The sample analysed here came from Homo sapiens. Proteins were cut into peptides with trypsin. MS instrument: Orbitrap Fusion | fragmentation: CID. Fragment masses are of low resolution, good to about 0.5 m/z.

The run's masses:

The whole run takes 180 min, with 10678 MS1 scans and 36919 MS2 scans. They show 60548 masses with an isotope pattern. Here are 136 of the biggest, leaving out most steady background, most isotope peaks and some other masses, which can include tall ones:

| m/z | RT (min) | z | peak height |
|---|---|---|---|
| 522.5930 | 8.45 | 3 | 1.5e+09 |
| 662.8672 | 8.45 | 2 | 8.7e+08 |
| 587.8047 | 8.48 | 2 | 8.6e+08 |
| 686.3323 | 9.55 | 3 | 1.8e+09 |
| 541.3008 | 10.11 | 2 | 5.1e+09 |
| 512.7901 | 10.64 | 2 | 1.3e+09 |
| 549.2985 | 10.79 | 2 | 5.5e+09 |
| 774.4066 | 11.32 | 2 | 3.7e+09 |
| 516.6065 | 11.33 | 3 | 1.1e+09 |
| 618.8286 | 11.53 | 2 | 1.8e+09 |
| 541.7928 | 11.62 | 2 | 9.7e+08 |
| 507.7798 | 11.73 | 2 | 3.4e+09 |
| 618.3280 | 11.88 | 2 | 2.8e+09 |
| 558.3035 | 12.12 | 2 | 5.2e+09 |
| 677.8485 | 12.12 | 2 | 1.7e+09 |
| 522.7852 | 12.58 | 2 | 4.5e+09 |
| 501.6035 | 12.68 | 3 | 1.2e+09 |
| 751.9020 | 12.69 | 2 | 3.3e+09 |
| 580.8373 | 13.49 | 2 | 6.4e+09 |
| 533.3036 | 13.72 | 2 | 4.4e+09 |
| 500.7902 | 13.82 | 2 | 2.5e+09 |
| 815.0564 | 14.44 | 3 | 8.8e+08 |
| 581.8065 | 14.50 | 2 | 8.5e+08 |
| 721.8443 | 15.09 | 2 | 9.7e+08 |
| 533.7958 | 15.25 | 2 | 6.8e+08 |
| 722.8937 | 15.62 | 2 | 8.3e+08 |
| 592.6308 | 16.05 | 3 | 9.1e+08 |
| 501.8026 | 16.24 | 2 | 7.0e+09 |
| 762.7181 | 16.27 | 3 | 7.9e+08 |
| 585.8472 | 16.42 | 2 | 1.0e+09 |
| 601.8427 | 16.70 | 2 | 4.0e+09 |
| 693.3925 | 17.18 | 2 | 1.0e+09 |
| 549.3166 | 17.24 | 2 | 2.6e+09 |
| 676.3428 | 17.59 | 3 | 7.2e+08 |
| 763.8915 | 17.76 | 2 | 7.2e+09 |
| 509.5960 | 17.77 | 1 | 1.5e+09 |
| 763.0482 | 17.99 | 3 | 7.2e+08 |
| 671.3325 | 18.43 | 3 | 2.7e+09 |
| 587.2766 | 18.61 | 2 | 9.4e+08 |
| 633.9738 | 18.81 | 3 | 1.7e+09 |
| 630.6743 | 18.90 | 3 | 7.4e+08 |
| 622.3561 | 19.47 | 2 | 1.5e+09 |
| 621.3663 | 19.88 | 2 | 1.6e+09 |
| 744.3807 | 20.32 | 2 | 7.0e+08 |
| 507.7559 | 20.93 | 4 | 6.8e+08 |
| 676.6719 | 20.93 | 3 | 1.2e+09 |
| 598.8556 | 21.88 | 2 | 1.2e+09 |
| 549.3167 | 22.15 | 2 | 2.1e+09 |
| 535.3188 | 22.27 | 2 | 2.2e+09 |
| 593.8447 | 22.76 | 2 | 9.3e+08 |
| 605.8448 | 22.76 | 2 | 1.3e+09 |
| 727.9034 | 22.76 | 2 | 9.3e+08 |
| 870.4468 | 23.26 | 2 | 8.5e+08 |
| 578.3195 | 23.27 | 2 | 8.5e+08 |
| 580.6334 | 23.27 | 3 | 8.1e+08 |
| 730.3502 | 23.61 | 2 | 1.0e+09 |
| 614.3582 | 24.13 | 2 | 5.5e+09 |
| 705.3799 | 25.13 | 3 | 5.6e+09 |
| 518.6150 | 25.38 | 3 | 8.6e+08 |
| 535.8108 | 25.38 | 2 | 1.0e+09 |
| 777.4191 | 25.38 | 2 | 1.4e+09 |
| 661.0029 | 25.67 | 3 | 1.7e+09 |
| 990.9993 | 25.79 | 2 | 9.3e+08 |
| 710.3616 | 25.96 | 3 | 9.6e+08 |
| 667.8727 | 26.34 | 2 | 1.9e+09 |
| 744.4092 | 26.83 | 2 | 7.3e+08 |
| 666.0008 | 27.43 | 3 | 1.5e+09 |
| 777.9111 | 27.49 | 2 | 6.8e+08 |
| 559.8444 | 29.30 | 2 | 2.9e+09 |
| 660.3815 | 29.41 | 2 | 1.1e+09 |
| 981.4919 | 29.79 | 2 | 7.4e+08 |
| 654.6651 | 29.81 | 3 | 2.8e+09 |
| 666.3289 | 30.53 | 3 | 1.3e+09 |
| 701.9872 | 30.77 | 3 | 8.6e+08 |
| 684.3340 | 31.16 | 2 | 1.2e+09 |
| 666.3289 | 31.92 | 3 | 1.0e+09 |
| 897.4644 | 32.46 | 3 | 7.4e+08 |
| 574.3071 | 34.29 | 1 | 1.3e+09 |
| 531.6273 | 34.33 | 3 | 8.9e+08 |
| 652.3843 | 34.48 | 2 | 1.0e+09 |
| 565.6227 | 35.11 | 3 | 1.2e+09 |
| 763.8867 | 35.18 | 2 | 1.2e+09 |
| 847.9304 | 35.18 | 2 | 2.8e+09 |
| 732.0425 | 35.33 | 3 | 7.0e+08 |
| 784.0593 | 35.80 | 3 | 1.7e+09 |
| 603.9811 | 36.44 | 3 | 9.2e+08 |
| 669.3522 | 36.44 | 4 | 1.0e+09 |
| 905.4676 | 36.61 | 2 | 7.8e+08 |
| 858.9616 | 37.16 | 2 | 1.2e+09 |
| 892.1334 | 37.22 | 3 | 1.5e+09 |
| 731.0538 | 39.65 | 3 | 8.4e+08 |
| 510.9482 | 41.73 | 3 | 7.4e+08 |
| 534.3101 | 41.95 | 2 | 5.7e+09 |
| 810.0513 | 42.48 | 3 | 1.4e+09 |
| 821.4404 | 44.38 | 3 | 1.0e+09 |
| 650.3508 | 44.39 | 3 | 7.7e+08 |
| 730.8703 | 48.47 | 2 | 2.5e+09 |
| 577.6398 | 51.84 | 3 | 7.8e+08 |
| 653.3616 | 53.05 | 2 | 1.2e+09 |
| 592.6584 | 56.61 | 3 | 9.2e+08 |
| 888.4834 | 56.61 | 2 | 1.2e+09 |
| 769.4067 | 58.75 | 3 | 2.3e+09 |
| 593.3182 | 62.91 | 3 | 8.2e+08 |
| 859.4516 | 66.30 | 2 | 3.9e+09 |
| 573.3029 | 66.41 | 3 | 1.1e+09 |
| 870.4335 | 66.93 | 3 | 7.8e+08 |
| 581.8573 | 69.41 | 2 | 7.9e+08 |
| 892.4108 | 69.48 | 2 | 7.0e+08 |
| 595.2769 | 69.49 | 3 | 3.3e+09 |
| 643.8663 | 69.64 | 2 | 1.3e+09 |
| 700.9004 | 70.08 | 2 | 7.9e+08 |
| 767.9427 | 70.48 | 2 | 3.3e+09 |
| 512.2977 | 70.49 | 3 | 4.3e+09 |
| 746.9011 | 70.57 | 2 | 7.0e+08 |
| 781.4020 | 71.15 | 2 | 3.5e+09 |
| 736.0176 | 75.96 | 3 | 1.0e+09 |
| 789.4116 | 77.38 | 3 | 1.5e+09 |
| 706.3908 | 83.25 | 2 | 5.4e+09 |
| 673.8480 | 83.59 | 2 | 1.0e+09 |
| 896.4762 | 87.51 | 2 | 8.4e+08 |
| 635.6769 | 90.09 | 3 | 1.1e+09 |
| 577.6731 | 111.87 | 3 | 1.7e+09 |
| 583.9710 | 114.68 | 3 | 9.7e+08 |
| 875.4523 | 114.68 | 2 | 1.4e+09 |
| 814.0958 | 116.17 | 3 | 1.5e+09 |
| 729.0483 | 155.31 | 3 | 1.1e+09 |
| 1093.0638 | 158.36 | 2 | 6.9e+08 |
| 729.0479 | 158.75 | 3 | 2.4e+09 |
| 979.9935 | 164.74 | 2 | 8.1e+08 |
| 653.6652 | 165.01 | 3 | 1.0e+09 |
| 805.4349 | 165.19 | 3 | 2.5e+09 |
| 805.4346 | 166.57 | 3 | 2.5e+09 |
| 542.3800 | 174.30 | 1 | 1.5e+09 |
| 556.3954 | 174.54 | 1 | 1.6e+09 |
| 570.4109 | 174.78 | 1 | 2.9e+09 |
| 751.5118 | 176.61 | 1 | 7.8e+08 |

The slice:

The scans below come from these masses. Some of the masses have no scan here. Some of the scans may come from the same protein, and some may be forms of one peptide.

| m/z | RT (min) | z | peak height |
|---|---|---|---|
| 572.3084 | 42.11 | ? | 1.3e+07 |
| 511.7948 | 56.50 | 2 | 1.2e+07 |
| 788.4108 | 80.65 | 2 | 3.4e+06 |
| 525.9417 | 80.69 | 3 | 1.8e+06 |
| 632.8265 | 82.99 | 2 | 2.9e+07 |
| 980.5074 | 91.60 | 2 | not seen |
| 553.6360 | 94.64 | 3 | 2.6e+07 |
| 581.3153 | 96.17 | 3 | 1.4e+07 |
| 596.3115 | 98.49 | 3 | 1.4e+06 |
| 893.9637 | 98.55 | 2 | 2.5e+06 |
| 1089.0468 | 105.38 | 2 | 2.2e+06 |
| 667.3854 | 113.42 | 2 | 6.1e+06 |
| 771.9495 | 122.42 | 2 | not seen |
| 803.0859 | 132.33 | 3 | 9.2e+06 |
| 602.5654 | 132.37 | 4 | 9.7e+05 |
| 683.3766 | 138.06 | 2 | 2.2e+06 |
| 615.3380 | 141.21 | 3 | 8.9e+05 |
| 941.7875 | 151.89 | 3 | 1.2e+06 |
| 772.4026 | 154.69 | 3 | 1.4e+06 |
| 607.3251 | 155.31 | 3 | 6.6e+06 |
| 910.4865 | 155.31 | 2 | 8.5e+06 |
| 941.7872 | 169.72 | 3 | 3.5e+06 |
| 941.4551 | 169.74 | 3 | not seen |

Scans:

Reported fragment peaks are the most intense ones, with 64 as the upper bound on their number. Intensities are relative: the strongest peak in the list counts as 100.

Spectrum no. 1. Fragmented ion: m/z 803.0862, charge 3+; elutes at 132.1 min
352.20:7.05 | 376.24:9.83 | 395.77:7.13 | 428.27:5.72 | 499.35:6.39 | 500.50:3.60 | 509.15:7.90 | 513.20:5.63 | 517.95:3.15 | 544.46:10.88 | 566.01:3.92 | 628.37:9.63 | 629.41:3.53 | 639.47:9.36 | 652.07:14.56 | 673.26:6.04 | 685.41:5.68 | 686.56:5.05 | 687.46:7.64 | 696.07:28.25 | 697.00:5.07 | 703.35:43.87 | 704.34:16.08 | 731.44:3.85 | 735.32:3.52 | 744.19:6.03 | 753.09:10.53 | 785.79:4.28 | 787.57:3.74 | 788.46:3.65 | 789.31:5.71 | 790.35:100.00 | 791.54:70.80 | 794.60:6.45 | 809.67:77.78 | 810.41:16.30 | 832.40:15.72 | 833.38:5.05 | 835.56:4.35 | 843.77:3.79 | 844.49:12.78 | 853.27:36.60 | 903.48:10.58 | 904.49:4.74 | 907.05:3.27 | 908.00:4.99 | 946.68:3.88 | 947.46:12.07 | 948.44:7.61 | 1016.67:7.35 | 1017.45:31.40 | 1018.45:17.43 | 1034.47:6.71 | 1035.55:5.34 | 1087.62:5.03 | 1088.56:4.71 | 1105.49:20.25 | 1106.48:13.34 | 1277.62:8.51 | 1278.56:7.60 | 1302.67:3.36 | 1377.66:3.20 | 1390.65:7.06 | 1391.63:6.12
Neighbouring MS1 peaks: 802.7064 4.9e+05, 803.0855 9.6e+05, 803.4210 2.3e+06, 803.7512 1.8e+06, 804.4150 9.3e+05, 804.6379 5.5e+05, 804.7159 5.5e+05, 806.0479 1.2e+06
Likeliest peptide: [TMT6plex]-VVAEGFDSAN[Deamidated]GINISPDDK[TMT6plex] [95%]
Peak identities:
ion	m/z
y1	376.24
y4	703.35
y4²⁺	352.20
y5	790.35
y5²⁺	395.77
y6	903.48
y7	1017.45
y10	1302.67
y10²⁺	652.07
b2	428.27
b3	499.35
b4	628.37
b5	685.41
b6	832.40
b7	947.46
b8	1034.47
b9	1105.49
b11	1277.62
b11²⁺	639.47
b12	1390.65
b12²⁺	696.07
b13²⁺	753.09
b14²⁺	809.67
b15²⁺	853.27
b9-H2O	1087.62
b9-H2O²⁺	544.46
b4 M+1	629.41
y4 M+1	704.34
b6 M+1	833.38
y6 M+1	904.49
b7 M+1	948.44
y7 M+1	1018.45
b8 M+1	1035.55
b9 M+1	1106.48
b11 M+1	1278.56
b12 M+1	1391.63

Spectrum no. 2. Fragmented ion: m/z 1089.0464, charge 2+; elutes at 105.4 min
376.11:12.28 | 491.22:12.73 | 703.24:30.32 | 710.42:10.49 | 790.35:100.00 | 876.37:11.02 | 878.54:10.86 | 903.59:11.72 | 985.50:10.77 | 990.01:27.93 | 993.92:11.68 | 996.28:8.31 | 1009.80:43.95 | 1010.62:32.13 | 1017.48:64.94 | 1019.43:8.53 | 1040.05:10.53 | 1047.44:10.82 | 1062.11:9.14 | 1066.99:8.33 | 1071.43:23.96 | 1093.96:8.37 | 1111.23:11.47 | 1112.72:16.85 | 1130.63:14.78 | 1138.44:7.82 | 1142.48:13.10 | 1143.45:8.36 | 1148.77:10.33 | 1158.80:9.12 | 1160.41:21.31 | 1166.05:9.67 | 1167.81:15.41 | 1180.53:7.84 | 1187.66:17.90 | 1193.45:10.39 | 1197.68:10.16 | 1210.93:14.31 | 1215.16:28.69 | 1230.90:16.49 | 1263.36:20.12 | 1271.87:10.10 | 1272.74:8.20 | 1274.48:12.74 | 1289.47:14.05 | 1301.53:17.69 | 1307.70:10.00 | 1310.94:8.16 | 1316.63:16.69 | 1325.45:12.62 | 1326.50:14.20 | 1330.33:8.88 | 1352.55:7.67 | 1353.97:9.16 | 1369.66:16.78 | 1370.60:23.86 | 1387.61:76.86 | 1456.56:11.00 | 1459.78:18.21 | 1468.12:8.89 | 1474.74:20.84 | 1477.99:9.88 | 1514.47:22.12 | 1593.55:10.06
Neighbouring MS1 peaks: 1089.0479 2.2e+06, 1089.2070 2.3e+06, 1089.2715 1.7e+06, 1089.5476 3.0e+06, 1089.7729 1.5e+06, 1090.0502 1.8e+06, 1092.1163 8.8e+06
Relative to scan 1, this peptide measures about 230.16 Da lighter. Shared peaks include scan 1's y1, y4, y5, y6 and y7. Shifted by that mass: scan 1's b11 to 1047.44, b12 to 1160.41.
Likeliest peptide: VVAEGFDSANGINISPDDK[TMT6plex] [99%]
Peak identities:
ion	m/z
y1	376.11
y2	491.22
y4	703.24
y5	790.35
y6	903.59
y7	1017.48
y8	1130.63
y9	1187.66
y10	1301.53
y12	1459.78
y17²⁺	990.01
b9	876.37
b11	1047.44
b12	1160.41
b13	1274.48
b14	1387.61
b15	1474.74
b12-H2O	1142.48
b14-H2O	1369.66
b14-NH3	1370.60
b15-H2O	1456.56

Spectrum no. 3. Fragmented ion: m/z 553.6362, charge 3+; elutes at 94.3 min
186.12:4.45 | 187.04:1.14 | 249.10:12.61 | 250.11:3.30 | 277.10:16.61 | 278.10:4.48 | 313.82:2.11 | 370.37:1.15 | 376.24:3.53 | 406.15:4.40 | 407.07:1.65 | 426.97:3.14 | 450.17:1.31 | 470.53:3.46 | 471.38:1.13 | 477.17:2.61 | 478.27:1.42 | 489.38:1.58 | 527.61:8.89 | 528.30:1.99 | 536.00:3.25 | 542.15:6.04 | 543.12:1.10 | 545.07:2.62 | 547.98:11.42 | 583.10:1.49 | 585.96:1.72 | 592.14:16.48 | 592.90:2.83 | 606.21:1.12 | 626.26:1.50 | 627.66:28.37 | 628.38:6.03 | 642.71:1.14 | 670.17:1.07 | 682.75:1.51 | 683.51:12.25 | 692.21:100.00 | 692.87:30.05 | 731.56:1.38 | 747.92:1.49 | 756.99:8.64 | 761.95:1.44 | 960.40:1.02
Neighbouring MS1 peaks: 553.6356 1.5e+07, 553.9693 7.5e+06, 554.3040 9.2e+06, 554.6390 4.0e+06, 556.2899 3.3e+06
Likeliest peptide: FEEAENSLLHLK[TMT6plex] [99%]
Peak identities:
ion	m/z
y1	376.24
y5²⁺	426.97
y6²⁺	470.53
y7²⁺	527.61
y8²⁺	592.14
y9²⁺	627.66
y10²⁺	692.21
b2	277.10
b3	406.15
b4	477.17
a2	249.10
precursor-H2O³⁺	547.98
b3 M+1	407.07

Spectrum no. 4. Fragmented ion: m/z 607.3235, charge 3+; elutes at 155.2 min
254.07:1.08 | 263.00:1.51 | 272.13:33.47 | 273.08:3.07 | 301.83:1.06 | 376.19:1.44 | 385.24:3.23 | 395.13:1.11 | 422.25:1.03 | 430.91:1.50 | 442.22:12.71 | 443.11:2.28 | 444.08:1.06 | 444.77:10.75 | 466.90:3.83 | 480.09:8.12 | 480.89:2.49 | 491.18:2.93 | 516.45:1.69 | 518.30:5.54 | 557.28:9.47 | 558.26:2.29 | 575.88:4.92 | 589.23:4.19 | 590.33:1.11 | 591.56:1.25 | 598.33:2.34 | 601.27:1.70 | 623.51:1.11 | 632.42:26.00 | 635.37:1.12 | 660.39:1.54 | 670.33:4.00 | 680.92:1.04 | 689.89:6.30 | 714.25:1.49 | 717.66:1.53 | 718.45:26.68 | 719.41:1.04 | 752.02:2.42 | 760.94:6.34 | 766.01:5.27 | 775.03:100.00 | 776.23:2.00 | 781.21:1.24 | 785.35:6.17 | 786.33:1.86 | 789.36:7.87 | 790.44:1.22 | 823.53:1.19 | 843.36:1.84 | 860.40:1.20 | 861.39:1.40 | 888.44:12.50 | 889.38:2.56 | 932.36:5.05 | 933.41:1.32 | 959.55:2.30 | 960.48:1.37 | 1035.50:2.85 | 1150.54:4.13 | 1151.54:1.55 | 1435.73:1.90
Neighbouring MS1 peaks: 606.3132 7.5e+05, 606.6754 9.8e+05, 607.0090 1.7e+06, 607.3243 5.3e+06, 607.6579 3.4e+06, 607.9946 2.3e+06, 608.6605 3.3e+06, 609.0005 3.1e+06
Likeliest peptide: [TMT6plex]-LTSEEVFDLDGIPR [99%]
Peak identities:
ion	m/z
y2	272.13
y3	385.24
y4	442.22
y5	557.28
y6	670.33
y7	785.35
y8	932.36
y8²⁺	466.90
b5	789.36
b6	888.44
b6²⁺	444.77
b7	1035.50
b7²⁺	518.30
b8	1150.54
b8²⁺	575.88
b9²⁺	632.42
b10²⁺	689.89
b11²⁺	718.45
b12²⁺	775.03
b12-H2O²⁺	766.01
y4 M+1	443.11
y5 M+1	558.26
y7 M+1	786.33
b5 M+1	790.44
b6 M+1	889.38
y8 M+1	933.41
b8 M+1	1151.54

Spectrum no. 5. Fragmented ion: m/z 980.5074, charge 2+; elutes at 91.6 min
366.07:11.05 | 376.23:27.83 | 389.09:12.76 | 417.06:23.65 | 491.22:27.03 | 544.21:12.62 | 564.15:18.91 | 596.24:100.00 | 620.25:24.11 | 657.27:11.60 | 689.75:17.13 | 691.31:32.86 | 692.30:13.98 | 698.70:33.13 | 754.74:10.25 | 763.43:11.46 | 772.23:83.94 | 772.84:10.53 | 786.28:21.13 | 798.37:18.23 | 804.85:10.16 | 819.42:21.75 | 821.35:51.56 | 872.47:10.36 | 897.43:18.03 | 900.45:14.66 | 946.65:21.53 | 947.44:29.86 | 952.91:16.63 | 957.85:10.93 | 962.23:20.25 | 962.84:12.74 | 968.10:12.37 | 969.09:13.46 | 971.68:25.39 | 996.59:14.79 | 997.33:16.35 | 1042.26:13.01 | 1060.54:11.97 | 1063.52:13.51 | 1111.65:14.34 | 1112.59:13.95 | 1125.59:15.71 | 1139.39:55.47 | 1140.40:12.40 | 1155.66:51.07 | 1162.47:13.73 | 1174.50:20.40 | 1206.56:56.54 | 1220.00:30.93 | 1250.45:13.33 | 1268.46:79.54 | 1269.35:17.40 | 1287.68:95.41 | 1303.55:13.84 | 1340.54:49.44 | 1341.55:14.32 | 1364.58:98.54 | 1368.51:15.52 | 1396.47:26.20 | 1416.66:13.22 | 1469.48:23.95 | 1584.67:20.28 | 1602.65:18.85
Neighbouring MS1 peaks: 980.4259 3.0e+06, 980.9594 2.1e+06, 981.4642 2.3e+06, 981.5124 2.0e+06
Likeliest peptide: [TMT6plex]-QGELENYVSDGYK[TMT6plex] [99%]
Peak identities:
ion	m/z
y1	376.23
y3	596.24
y5	798.37
y6	897.43
y7	1060.54
y8	1174.50
y9	1303.55
y10	1416.66
y12	1602.65
b3	544.21
b4	657.27
b5	786.28
b6	900.45
b7	1063.52
b8	1162.47
b10	1364.58
b12	1584.67
precursor-H2O²⁺	971.68

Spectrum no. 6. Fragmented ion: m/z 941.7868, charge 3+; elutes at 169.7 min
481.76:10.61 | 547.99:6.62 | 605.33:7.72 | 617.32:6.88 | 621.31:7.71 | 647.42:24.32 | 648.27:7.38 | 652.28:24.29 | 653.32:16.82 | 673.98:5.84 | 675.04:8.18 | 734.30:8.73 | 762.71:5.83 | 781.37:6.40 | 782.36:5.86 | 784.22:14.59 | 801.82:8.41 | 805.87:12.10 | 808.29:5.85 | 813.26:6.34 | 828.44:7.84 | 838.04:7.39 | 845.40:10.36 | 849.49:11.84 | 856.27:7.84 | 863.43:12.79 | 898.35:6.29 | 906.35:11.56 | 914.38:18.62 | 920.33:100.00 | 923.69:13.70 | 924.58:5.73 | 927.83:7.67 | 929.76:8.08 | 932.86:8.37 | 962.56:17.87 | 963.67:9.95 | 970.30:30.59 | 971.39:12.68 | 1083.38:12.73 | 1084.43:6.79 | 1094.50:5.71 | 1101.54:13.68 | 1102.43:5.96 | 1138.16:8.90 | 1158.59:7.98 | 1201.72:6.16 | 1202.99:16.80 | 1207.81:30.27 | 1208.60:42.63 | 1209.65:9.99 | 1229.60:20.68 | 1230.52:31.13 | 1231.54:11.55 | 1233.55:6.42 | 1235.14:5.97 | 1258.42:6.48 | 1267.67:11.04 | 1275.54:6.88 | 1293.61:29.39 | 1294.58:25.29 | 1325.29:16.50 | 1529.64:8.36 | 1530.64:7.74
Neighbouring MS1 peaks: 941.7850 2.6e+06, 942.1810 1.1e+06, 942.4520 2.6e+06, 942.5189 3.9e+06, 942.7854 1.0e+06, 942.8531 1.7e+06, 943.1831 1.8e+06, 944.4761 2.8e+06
Likeliest peptide: [TMT6plex]-DYIIEVMDSSM[Oxidation]PLIGEHVEEDR via the M+1 peak [95%]
Peak identities:
ion	m/z
y6	784.22
y8	970.30
y9	1083.38
y11	1293.61
y19²⁺	1101.54
b3	621.31
b4	734.30
b5	863.43
b6	962.56
b6²⁺	481.76
b8	1208.60
b11	1529.64
b18²⁺	1138.16
b19²⁺	1202.99
y11-H2O	1275.54
y21-H2O²⁺	1230.52
b5-H2O	845.40
y11²⁺ or y5	647.42
b6 M+1	963.67
y8 M+1	971.39
y9 M+1	1084.43
b8 M+1	1209.65
y11 M+1	1294.58
b11 M+1	1530.64

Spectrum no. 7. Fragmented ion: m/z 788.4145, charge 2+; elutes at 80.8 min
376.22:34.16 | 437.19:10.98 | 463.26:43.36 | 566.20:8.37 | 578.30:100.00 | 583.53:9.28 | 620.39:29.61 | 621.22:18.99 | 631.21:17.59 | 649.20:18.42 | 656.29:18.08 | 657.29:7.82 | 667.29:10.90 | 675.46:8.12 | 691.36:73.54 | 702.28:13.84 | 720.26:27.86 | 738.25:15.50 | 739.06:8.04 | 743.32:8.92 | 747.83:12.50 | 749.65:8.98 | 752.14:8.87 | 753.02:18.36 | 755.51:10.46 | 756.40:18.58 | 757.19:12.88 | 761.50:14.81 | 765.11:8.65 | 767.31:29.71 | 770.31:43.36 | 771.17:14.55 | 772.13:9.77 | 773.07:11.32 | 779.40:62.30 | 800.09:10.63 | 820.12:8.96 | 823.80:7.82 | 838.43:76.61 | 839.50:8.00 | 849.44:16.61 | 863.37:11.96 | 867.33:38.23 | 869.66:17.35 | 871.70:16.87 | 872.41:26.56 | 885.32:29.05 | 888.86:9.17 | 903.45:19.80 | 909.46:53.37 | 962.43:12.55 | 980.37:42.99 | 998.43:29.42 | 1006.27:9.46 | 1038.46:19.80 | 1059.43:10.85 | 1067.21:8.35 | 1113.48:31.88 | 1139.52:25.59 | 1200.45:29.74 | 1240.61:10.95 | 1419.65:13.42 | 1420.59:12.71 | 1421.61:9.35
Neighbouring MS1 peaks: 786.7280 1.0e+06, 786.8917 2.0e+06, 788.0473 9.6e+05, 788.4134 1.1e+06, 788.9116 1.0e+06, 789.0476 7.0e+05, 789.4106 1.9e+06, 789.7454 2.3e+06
Likeliest peptide: TYATTEAFIDSK[TMT6plex] [90%]
Peak identities:
ion	m/z
y1	376.22
y2	463.26
y3	578.30
y4	691.36
y5	838.43
y6	909.46
y7	1038.46
y8	1139.52
y9	1240.61
y10²⁺	656.29
b4	437.19
b6	667.29
b7	738.25
b8	885.32
b9	998.43
b10	1113.48
b11	1200.45
b6-H2O	649.20
b7-H2O	720.26
b8-H2O	867.33
b9-H2O	980.37
precursor-H2O²⁺	779.40
b7 M+1	739.06
y5 M+1	839.50

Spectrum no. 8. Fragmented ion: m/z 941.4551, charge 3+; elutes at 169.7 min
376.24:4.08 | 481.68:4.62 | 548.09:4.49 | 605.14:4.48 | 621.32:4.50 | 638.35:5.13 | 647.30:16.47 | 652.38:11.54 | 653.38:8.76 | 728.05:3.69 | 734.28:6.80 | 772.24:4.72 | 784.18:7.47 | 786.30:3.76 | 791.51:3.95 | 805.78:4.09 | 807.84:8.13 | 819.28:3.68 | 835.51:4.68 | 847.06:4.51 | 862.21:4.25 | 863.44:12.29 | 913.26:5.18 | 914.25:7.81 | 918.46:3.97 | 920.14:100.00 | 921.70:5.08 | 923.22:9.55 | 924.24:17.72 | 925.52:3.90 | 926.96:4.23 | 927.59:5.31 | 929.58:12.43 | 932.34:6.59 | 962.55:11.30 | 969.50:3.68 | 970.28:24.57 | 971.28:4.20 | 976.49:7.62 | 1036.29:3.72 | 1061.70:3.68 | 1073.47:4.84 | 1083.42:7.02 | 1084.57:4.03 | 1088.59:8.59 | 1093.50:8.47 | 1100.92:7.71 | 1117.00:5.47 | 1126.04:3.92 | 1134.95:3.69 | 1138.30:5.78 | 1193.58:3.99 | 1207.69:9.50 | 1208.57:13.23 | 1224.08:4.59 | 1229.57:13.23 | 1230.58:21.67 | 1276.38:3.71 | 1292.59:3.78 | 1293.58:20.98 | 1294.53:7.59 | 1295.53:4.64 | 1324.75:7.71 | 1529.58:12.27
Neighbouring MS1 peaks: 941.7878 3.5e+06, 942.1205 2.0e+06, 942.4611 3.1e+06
Likeliest peptide: [TMT6plex]-DYIIEVMDSSM[Oxidation]PLIGEHVEEDR [99%]
Peak identities:
ion	m/z
y4	548.09
y6	784.18
y7	913.26
y8	970.28
y9	1083.42
y11	1293.58
y14²⁺	807.84
b3	621.32
b4	734.28
b5	863.44
b6	962.55
b7	1093.50
b8	1208.57
b11	1529.58
b14²⁺	926.96
b17²⁺	1088.59
b18²⁺	1138.30
b21²⁺	1324.75
y21-H2O²⁺	1230.58
y5 or y11²⁺	647.30
y8 M+1	971.28
y9 M+1	1084.57
y11 M+1	1294.53

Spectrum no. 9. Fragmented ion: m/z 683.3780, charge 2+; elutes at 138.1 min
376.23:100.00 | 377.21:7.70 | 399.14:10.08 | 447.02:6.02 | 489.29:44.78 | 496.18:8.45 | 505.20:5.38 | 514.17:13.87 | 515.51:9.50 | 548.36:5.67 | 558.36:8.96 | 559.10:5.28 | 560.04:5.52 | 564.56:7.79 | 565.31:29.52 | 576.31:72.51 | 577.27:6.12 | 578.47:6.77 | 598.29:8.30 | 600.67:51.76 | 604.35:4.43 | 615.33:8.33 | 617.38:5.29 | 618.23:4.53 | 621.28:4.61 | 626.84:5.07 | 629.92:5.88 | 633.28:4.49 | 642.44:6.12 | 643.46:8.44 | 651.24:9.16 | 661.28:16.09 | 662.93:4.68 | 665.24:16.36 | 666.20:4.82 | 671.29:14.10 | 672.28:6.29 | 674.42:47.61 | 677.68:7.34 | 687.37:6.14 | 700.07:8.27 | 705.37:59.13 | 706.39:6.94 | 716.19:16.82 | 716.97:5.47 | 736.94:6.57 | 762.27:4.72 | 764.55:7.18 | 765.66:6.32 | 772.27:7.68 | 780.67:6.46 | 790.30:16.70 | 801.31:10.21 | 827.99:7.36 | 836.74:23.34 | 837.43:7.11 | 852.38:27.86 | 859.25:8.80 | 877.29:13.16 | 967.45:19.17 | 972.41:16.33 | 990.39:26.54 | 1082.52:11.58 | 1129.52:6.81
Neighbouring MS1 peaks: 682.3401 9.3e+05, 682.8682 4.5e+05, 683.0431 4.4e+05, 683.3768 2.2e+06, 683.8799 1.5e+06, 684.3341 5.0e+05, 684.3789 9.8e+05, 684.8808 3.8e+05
Likeliest peptide: LGLDDFESLK[TMT6plex] [99%]
Peak identities:
ion	m/z
y1	376.23
y2	489.29
y3	576.31
y4	705.37
y5	852.38
y6	967.45
y7	1082.52
y8²⁺	598.29
y9²⁺	626.84
b4	399.14
b5	514.17
b6	661.28
b7	790.30
b8	877.29
b9	990.39
y3-H2O	558.36
y4-H2O	687.37
b5-H2O	496.18
b7-H2O	772.27
b8-H2O	859.25
b9-H2O	972.41
a6	633.28
a7	762.27
precursor-H2O²⁺	674.42
y1 M+1	377.21
y3 M+1	577.27
y4 M+1	706.39

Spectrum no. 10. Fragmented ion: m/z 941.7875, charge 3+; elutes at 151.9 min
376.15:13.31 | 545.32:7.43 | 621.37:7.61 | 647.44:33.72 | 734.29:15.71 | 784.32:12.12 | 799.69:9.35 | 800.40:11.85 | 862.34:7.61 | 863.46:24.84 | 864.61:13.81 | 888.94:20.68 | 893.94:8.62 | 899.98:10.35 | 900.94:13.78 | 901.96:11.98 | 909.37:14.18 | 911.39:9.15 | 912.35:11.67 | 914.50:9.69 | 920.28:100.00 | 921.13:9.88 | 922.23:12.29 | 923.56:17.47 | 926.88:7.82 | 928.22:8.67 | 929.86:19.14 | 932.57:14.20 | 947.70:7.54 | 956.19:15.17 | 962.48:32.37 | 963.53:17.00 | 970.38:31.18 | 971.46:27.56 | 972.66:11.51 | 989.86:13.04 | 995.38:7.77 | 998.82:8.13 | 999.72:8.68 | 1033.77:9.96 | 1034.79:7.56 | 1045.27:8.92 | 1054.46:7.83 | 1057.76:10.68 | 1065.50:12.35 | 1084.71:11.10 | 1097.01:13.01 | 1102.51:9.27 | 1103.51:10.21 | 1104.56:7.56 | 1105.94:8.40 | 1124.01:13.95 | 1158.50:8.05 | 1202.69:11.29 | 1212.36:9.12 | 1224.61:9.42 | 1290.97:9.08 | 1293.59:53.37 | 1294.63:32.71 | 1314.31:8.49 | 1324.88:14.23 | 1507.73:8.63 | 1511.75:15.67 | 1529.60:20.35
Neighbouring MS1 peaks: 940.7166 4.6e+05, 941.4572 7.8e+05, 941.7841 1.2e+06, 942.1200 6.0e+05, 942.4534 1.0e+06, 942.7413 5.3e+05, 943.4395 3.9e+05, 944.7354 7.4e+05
Likeliest peptide: [TMT6plex]-DYIIEVM[Oxidation]DSSMPLIGEHVEEDR via the M+1 peak [98%]
Peak identities:
ion	m/z
y6	784.32
y8	970.38
y11	1293.59
y11²⁺	647.44
y13	1511.75
y14²⁺	799.69
y18²⁺	1045.27
y20²⁺	1158.50
b3	621.37
b4	734.29
b5	863.46
b6	962.48
b8	1224.61
b11	1529.60
b14²⁺	926.88
b19²⁺	1202.69
b21²⁺	1324.88
y9-H2O	1065.50
b5 M+1	864.61
b6 M+1	963.53
y11 M+1	1294.63

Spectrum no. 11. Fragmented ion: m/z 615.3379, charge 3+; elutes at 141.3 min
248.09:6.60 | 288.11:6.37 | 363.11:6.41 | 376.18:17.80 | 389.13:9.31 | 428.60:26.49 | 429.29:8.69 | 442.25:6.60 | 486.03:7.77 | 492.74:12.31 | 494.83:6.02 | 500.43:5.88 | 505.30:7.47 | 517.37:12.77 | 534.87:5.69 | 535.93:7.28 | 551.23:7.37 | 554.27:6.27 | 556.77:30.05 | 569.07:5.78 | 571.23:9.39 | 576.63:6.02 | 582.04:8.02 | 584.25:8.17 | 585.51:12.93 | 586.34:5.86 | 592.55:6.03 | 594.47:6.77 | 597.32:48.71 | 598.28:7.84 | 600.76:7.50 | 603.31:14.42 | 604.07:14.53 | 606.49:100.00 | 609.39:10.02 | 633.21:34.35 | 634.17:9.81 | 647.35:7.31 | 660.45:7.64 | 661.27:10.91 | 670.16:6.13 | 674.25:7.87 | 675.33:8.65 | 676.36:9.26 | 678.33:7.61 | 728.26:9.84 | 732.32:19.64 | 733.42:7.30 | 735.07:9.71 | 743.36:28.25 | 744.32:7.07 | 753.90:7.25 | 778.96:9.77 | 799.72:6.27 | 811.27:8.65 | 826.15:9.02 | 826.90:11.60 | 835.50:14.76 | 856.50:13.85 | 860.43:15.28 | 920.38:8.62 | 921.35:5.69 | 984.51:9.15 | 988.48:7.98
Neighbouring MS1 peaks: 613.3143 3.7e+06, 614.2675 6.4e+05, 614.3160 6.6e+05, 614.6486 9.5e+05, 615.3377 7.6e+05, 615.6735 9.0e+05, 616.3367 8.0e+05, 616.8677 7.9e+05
Likeliest peptide: [TMT6plex]-DSPTILQQVDETLR [99%]
Peak identities:
ion	m/z
y2	288.11
y3	389.13
y5	633.21
y6	732.32
y7	860.43
y8	988.48
y8²⁺	494.83
y9²⁺	551.23
b5	743.36
b6	856.50
b7	984.51
b7²⁺	492.74
b8²⁺	556.77
b9²⁺	606.49
b11²⁺	728.26
b12²⁺	778.96
b13²⁺	835.50
b9-H2O²⁺	597.32
precursor-H2O³⁺	609.39
y5 M+1	634.17
y6 M+1	733.42
b5 M+1	744.32

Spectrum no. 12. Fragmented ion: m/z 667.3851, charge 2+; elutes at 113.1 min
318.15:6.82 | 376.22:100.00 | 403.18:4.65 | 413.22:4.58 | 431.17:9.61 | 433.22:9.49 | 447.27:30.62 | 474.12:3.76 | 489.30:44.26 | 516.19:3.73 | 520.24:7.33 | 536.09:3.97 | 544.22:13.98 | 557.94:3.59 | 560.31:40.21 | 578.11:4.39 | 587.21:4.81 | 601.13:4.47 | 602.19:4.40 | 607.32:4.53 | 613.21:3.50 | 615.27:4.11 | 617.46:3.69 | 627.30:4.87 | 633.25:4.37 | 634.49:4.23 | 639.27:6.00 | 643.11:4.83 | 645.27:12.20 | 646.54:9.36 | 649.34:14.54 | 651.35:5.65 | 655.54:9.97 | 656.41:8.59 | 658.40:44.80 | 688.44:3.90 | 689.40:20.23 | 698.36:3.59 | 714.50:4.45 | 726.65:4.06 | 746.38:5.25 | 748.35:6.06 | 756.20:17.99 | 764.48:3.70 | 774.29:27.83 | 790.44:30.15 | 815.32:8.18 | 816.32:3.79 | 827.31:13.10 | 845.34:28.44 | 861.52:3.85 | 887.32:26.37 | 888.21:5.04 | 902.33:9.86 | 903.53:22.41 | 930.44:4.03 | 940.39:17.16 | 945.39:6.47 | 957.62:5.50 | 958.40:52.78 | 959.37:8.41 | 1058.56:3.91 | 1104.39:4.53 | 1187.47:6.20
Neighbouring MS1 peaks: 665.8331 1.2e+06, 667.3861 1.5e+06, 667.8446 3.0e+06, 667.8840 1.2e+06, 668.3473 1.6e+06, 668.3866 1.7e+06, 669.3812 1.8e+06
Likeliest peptide: MDAILTEAIK[TMT6plex] [99%]
Peak identities:
ion	m/z
y1	376.22
y2	489.30
y3	560.31
y4	689.40
y5	790.44
y6	903.53
b3	318.15
b4	431.17
b5	544.22
b6	645.27
b7	774.29
b8	845.34
b9	958.40
b4-H2O	413.22
b6-H2O	627.30
b8-H2O	827.31
b9-H2O	940.39
a4	403.18
a5	516.19
a9	930.44
precursor-H2O²⁺	658.40
b9 M+1	959.37

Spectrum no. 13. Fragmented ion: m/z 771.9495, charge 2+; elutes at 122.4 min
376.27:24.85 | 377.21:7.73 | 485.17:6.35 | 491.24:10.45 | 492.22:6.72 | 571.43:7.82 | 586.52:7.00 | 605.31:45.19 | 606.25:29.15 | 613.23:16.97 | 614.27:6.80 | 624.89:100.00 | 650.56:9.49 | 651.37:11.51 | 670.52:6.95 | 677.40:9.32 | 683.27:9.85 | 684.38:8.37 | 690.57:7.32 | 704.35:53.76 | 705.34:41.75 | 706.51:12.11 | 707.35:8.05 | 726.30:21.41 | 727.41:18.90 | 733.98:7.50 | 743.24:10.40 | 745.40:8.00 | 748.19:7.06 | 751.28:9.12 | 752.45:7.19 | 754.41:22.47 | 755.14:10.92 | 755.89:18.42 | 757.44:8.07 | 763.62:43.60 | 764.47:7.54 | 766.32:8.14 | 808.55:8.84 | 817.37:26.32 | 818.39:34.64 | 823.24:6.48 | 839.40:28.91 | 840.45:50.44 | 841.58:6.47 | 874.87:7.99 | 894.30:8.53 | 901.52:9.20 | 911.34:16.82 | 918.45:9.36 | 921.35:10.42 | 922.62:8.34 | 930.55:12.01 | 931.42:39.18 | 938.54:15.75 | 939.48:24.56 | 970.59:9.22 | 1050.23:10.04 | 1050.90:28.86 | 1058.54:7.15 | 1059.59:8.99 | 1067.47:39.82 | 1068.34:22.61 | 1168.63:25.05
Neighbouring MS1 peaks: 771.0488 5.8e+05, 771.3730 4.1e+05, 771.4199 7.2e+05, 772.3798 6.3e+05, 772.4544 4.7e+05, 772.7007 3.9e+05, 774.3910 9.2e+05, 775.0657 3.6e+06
Likeliest peptide: IEELQLIVNDK[TMT6plex] [99%]
Peak identities:
ion	m/z
y1	376.27
y2	491.24
y3	605.31
y4	704.35
y5	817.37
y6	930.55
y7	1058.54
y8²⁺	586.52
b4	485.17
b5	613.23
b6	726.30
b7	839.40
b8	938.54
y1 M+1	377.21
b5 M+1	614.27

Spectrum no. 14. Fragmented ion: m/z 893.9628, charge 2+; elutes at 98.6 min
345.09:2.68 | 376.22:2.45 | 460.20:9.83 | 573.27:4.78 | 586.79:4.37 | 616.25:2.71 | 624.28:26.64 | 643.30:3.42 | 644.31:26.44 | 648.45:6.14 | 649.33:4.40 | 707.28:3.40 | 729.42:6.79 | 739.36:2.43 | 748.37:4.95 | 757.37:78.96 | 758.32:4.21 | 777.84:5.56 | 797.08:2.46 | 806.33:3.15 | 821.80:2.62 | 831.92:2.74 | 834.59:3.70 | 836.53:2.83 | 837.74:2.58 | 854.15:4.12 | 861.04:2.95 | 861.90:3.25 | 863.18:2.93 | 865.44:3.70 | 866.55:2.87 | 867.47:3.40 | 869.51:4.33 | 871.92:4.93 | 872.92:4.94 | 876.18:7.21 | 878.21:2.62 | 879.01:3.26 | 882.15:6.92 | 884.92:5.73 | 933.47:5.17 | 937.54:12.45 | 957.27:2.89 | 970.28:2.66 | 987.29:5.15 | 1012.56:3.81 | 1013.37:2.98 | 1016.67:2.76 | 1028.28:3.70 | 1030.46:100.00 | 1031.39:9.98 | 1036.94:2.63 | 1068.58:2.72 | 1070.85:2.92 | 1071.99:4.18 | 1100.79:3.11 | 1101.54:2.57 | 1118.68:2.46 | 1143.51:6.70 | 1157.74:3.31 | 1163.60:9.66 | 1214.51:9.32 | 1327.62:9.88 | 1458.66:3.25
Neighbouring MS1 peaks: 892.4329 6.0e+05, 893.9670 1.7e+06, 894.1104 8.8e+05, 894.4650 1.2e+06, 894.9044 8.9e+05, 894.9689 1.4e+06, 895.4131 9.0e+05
Likeliest peptide: [TMT6plex]-DDLAIPPPDYGAASR [99%]
Peak identities:
ion	m/z
y6	624.28
y10	1030.46
y11	1143.51
y12	1214.51
y13	1327.62
b1	345.09
b2	460.20
b3	573.27
b4	644.31
b5	757.37
b9	1163.60
b6-H2O	836.53
a4	616.25
a5	729.42
precursor-H2O²⁺	884.92
b5 M+1	758.32
y10 M+1	1031.39

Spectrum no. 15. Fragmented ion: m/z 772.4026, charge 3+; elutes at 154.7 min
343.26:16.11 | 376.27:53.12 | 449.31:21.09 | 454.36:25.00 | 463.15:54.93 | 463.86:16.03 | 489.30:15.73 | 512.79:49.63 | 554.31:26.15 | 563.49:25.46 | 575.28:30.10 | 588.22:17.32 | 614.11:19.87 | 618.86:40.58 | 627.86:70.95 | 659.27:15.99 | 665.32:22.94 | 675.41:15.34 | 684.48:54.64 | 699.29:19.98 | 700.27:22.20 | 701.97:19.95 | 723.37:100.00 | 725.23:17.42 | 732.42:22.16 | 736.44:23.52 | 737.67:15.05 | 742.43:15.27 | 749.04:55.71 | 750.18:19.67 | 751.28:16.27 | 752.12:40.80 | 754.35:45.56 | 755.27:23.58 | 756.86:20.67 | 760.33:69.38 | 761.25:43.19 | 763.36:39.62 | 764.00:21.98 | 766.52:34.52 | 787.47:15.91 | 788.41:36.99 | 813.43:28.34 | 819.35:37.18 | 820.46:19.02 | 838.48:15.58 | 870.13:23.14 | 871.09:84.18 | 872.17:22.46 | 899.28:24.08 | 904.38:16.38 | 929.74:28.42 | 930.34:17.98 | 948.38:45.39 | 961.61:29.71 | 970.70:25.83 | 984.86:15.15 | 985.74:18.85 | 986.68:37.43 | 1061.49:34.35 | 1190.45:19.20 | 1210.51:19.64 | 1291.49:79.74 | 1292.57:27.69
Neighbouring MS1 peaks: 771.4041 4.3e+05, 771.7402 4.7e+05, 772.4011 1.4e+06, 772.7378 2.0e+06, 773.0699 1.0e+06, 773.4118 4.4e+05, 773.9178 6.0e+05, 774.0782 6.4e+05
Likeliest peptide: [TMT6plex]-LASLSSHVTELEEDLDTAR [99%]
Peak identities:
ion	m/z
y5	575.28
y7	819.35
y8	948.38
y9	1061.49
y10	1190.45
y11	1291.49
b1	343.26
b6	788.41
b7²⁺	463.15
b8²⁺	512.79
b9²⁺	563.49
b10²⁺	627.86
b11²⁺	684.48
b12²⁺	749.04
b13²⁺	813.43
b14²⁺	871.09
b16²⁺	984.86
y8-H2O	930.34
b9-H2O²⁺	554.31
b11-H2O²⁺	675.41
precursor-H2O³⁺	766.52
y7 M+1	820.46
y11 M+1	1292.57

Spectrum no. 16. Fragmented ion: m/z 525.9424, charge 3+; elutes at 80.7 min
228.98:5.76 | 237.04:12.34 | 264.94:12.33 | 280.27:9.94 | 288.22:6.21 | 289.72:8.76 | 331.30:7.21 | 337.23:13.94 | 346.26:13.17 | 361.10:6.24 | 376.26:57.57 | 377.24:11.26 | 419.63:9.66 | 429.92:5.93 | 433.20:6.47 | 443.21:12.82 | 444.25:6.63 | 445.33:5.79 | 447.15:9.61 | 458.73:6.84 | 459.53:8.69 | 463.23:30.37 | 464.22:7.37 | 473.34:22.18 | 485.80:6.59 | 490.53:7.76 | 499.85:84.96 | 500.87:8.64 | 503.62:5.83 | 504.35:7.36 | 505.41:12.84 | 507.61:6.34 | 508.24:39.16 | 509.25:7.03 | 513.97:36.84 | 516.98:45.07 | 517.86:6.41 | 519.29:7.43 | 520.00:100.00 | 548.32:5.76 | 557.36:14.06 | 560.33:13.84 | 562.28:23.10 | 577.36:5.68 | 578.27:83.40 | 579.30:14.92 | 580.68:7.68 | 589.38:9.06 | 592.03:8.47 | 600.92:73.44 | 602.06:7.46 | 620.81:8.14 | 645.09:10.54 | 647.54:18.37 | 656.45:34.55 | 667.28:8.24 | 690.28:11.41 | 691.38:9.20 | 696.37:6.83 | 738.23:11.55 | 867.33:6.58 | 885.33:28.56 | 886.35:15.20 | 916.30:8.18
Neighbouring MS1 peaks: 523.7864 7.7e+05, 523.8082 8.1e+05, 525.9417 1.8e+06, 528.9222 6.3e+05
Same neutral mass as scan 7, at another charge and at about the same time. Shared peaks include that scan's b6, b7, b8, y1, y2, y3, y4 and y10²⁺.
Likeliest peptide: TYATTEAFIDSK[TMT6plex] [99%]
Peak identities:
ion	m/z
y1	376.26
y2	463.23
y3	578.27
y3²⁺	289.72
y4	691.38
y4²⁺	346.26
y9²⁺	620.81
y10²⁺	656.45
b2	264.94
b6	667.28
b7	738.23
b8	885.33
b8²⁺	443.21
b9²⁺	499.85
b10²⁺	557.36
b11²⁺	600.92
b8-H2O	867.33
b10-H2O²⁺	548.32
a2	237.04
y1 M+1	377.24
y2 M+1	464.22
y3 M+1	579.30
b8 M+1	886.35

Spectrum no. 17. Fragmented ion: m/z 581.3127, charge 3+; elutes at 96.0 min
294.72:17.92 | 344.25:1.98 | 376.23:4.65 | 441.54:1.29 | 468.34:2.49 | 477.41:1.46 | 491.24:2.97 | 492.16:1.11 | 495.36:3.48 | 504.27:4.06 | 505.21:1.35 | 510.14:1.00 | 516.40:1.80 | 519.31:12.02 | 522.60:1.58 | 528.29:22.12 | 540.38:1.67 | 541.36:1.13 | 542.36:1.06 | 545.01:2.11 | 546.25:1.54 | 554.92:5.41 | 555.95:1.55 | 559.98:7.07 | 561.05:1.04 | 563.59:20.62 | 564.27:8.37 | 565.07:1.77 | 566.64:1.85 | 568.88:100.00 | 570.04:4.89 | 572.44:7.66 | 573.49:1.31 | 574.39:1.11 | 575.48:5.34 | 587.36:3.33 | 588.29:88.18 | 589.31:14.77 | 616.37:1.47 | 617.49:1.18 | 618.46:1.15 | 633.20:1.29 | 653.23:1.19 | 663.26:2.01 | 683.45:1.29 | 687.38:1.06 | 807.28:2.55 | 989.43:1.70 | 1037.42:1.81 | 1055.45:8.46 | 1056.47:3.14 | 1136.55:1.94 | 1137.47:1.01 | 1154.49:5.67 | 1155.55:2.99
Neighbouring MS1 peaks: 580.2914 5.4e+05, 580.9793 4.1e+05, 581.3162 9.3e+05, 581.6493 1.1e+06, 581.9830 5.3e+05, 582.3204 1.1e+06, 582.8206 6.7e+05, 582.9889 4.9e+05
Likeliest peptide: EGHEVVGVFTVPDK[TMT6plex] [99%]
Peak identities:
ion	m/z
y1	376.23
y2	491.24
y3	588.29
y3²⁺	294.72
y6²⁺	468.34
b8	807.28
b10	1055.45
b10²⁺	528.29
b11	1154.49
b11-H2O²⁺	568.88
b10-H2O²⁺ or y12³⁺	519.31
precursor-H2O³⁺	575.48
y2 M+1	492.16
y3 M+1	589.31
b10 M+1	1056.47
b11 M+1	1155.55

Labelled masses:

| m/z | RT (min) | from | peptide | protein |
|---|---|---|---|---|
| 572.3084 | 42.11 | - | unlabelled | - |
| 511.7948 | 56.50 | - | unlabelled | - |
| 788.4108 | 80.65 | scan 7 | TYATTEAFIDSK[TMT6plex] | SYN3 |
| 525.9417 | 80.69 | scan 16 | TYATTEAFIDSK[TMT6plex] | SYN3 |
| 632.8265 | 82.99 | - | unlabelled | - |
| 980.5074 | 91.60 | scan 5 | [TMT6plex]-QGELENYVSDGYK[TMT6plex] | BAIAP2 |
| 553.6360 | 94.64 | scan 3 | FEEAENSLLHLK[TMT6plex] | PON2 |
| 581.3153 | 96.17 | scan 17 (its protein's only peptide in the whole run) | EGHEVVGVFTVPDK[TMT6plex] | ALDH1L1 (rests on one peptide) |
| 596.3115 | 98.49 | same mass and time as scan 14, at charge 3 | [TMT6plex]-DDLAIPPPDYGAASR | BAIAP2 |
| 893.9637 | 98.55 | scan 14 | [TMT6plex]-DDLAIPPPDYGAASR | BAIAP2 |
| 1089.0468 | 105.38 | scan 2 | VVAEGFDSANGINISPDDK[TMT6plex] | PON2 |
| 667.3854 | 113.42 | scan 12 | MDAILTEAIK[TMT6plex] | HP1BP3 |
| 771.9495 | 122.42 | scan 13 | IEELQLIVNDK[TMT6plex] | PSMC5 |
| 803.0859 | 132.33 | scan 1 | [TMT6plex]-VVAEGFDSAN[Deamidated]GINISPDDK[TMT6plex] | PON2 |
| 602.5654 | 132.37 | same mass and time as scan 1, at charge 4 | [TMT6plex]-VVAEGFDSAN[Deamidated]GINISPDDK[TMT6plex] | PON2 |
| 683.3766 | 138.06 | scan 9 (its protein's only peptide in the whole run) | LGLDDFESLK[TMT6plex] | STK38L (rests on one peptide) |
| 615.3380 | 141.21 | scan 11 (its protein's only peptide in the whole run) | [TMT6plex]-DSPTILQQVDETLR | OSCP1 (rests on one peptide) |
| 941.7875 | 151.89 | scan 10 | [TMT6plex]-DYIIEVM[Oxidation]DSSMPLIGEHVEEDR via the M+1 peak | SYN3 |
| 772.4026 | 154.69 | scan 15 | [TMT6plex]-LASLSSHVTELEEDLDTAR | PPFIA1 |
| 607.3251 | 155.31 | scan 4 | [TMT6plex]-LTSEEVFDLDGIPR | PPP3CB |
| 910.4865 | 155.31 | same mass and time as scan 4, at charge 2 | [TMT6plex]-LTSEEVFDLDGIPR | PPP3CB |
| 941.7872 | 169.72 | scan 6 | [TMT6plex]-DYIIEVMDSSM[Oxidation]PLIGEHVEEDR via the M+1 peak | SYN3 |
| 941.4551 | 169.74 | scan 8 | [TMT6plex]-DYIIEVMDSSM[Oxidation]PLIGEHVEEDR | SYN3 |

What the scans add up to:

- Scans 1, 2 and 3: 2 peptides of Serum paraoxonase/arylesterase 2 (PON2, Q15165). These scans cover residues 145-156 and 214-232 of its 354 residues.
- Scans 5 and 14: 2 peptides of BAR/IMD domain-containing adapter protein 2 (BAIAP2, Q9UQB8). These scans cover residues 172-184 and 462-476 of its 552 residues.
- Scans 6, 7, 8, 10 and 16: 2 peptides of Synapsin-3 (SYN3, O14994). These scans cover residues 279-290 and 361-382 of its 580 residues.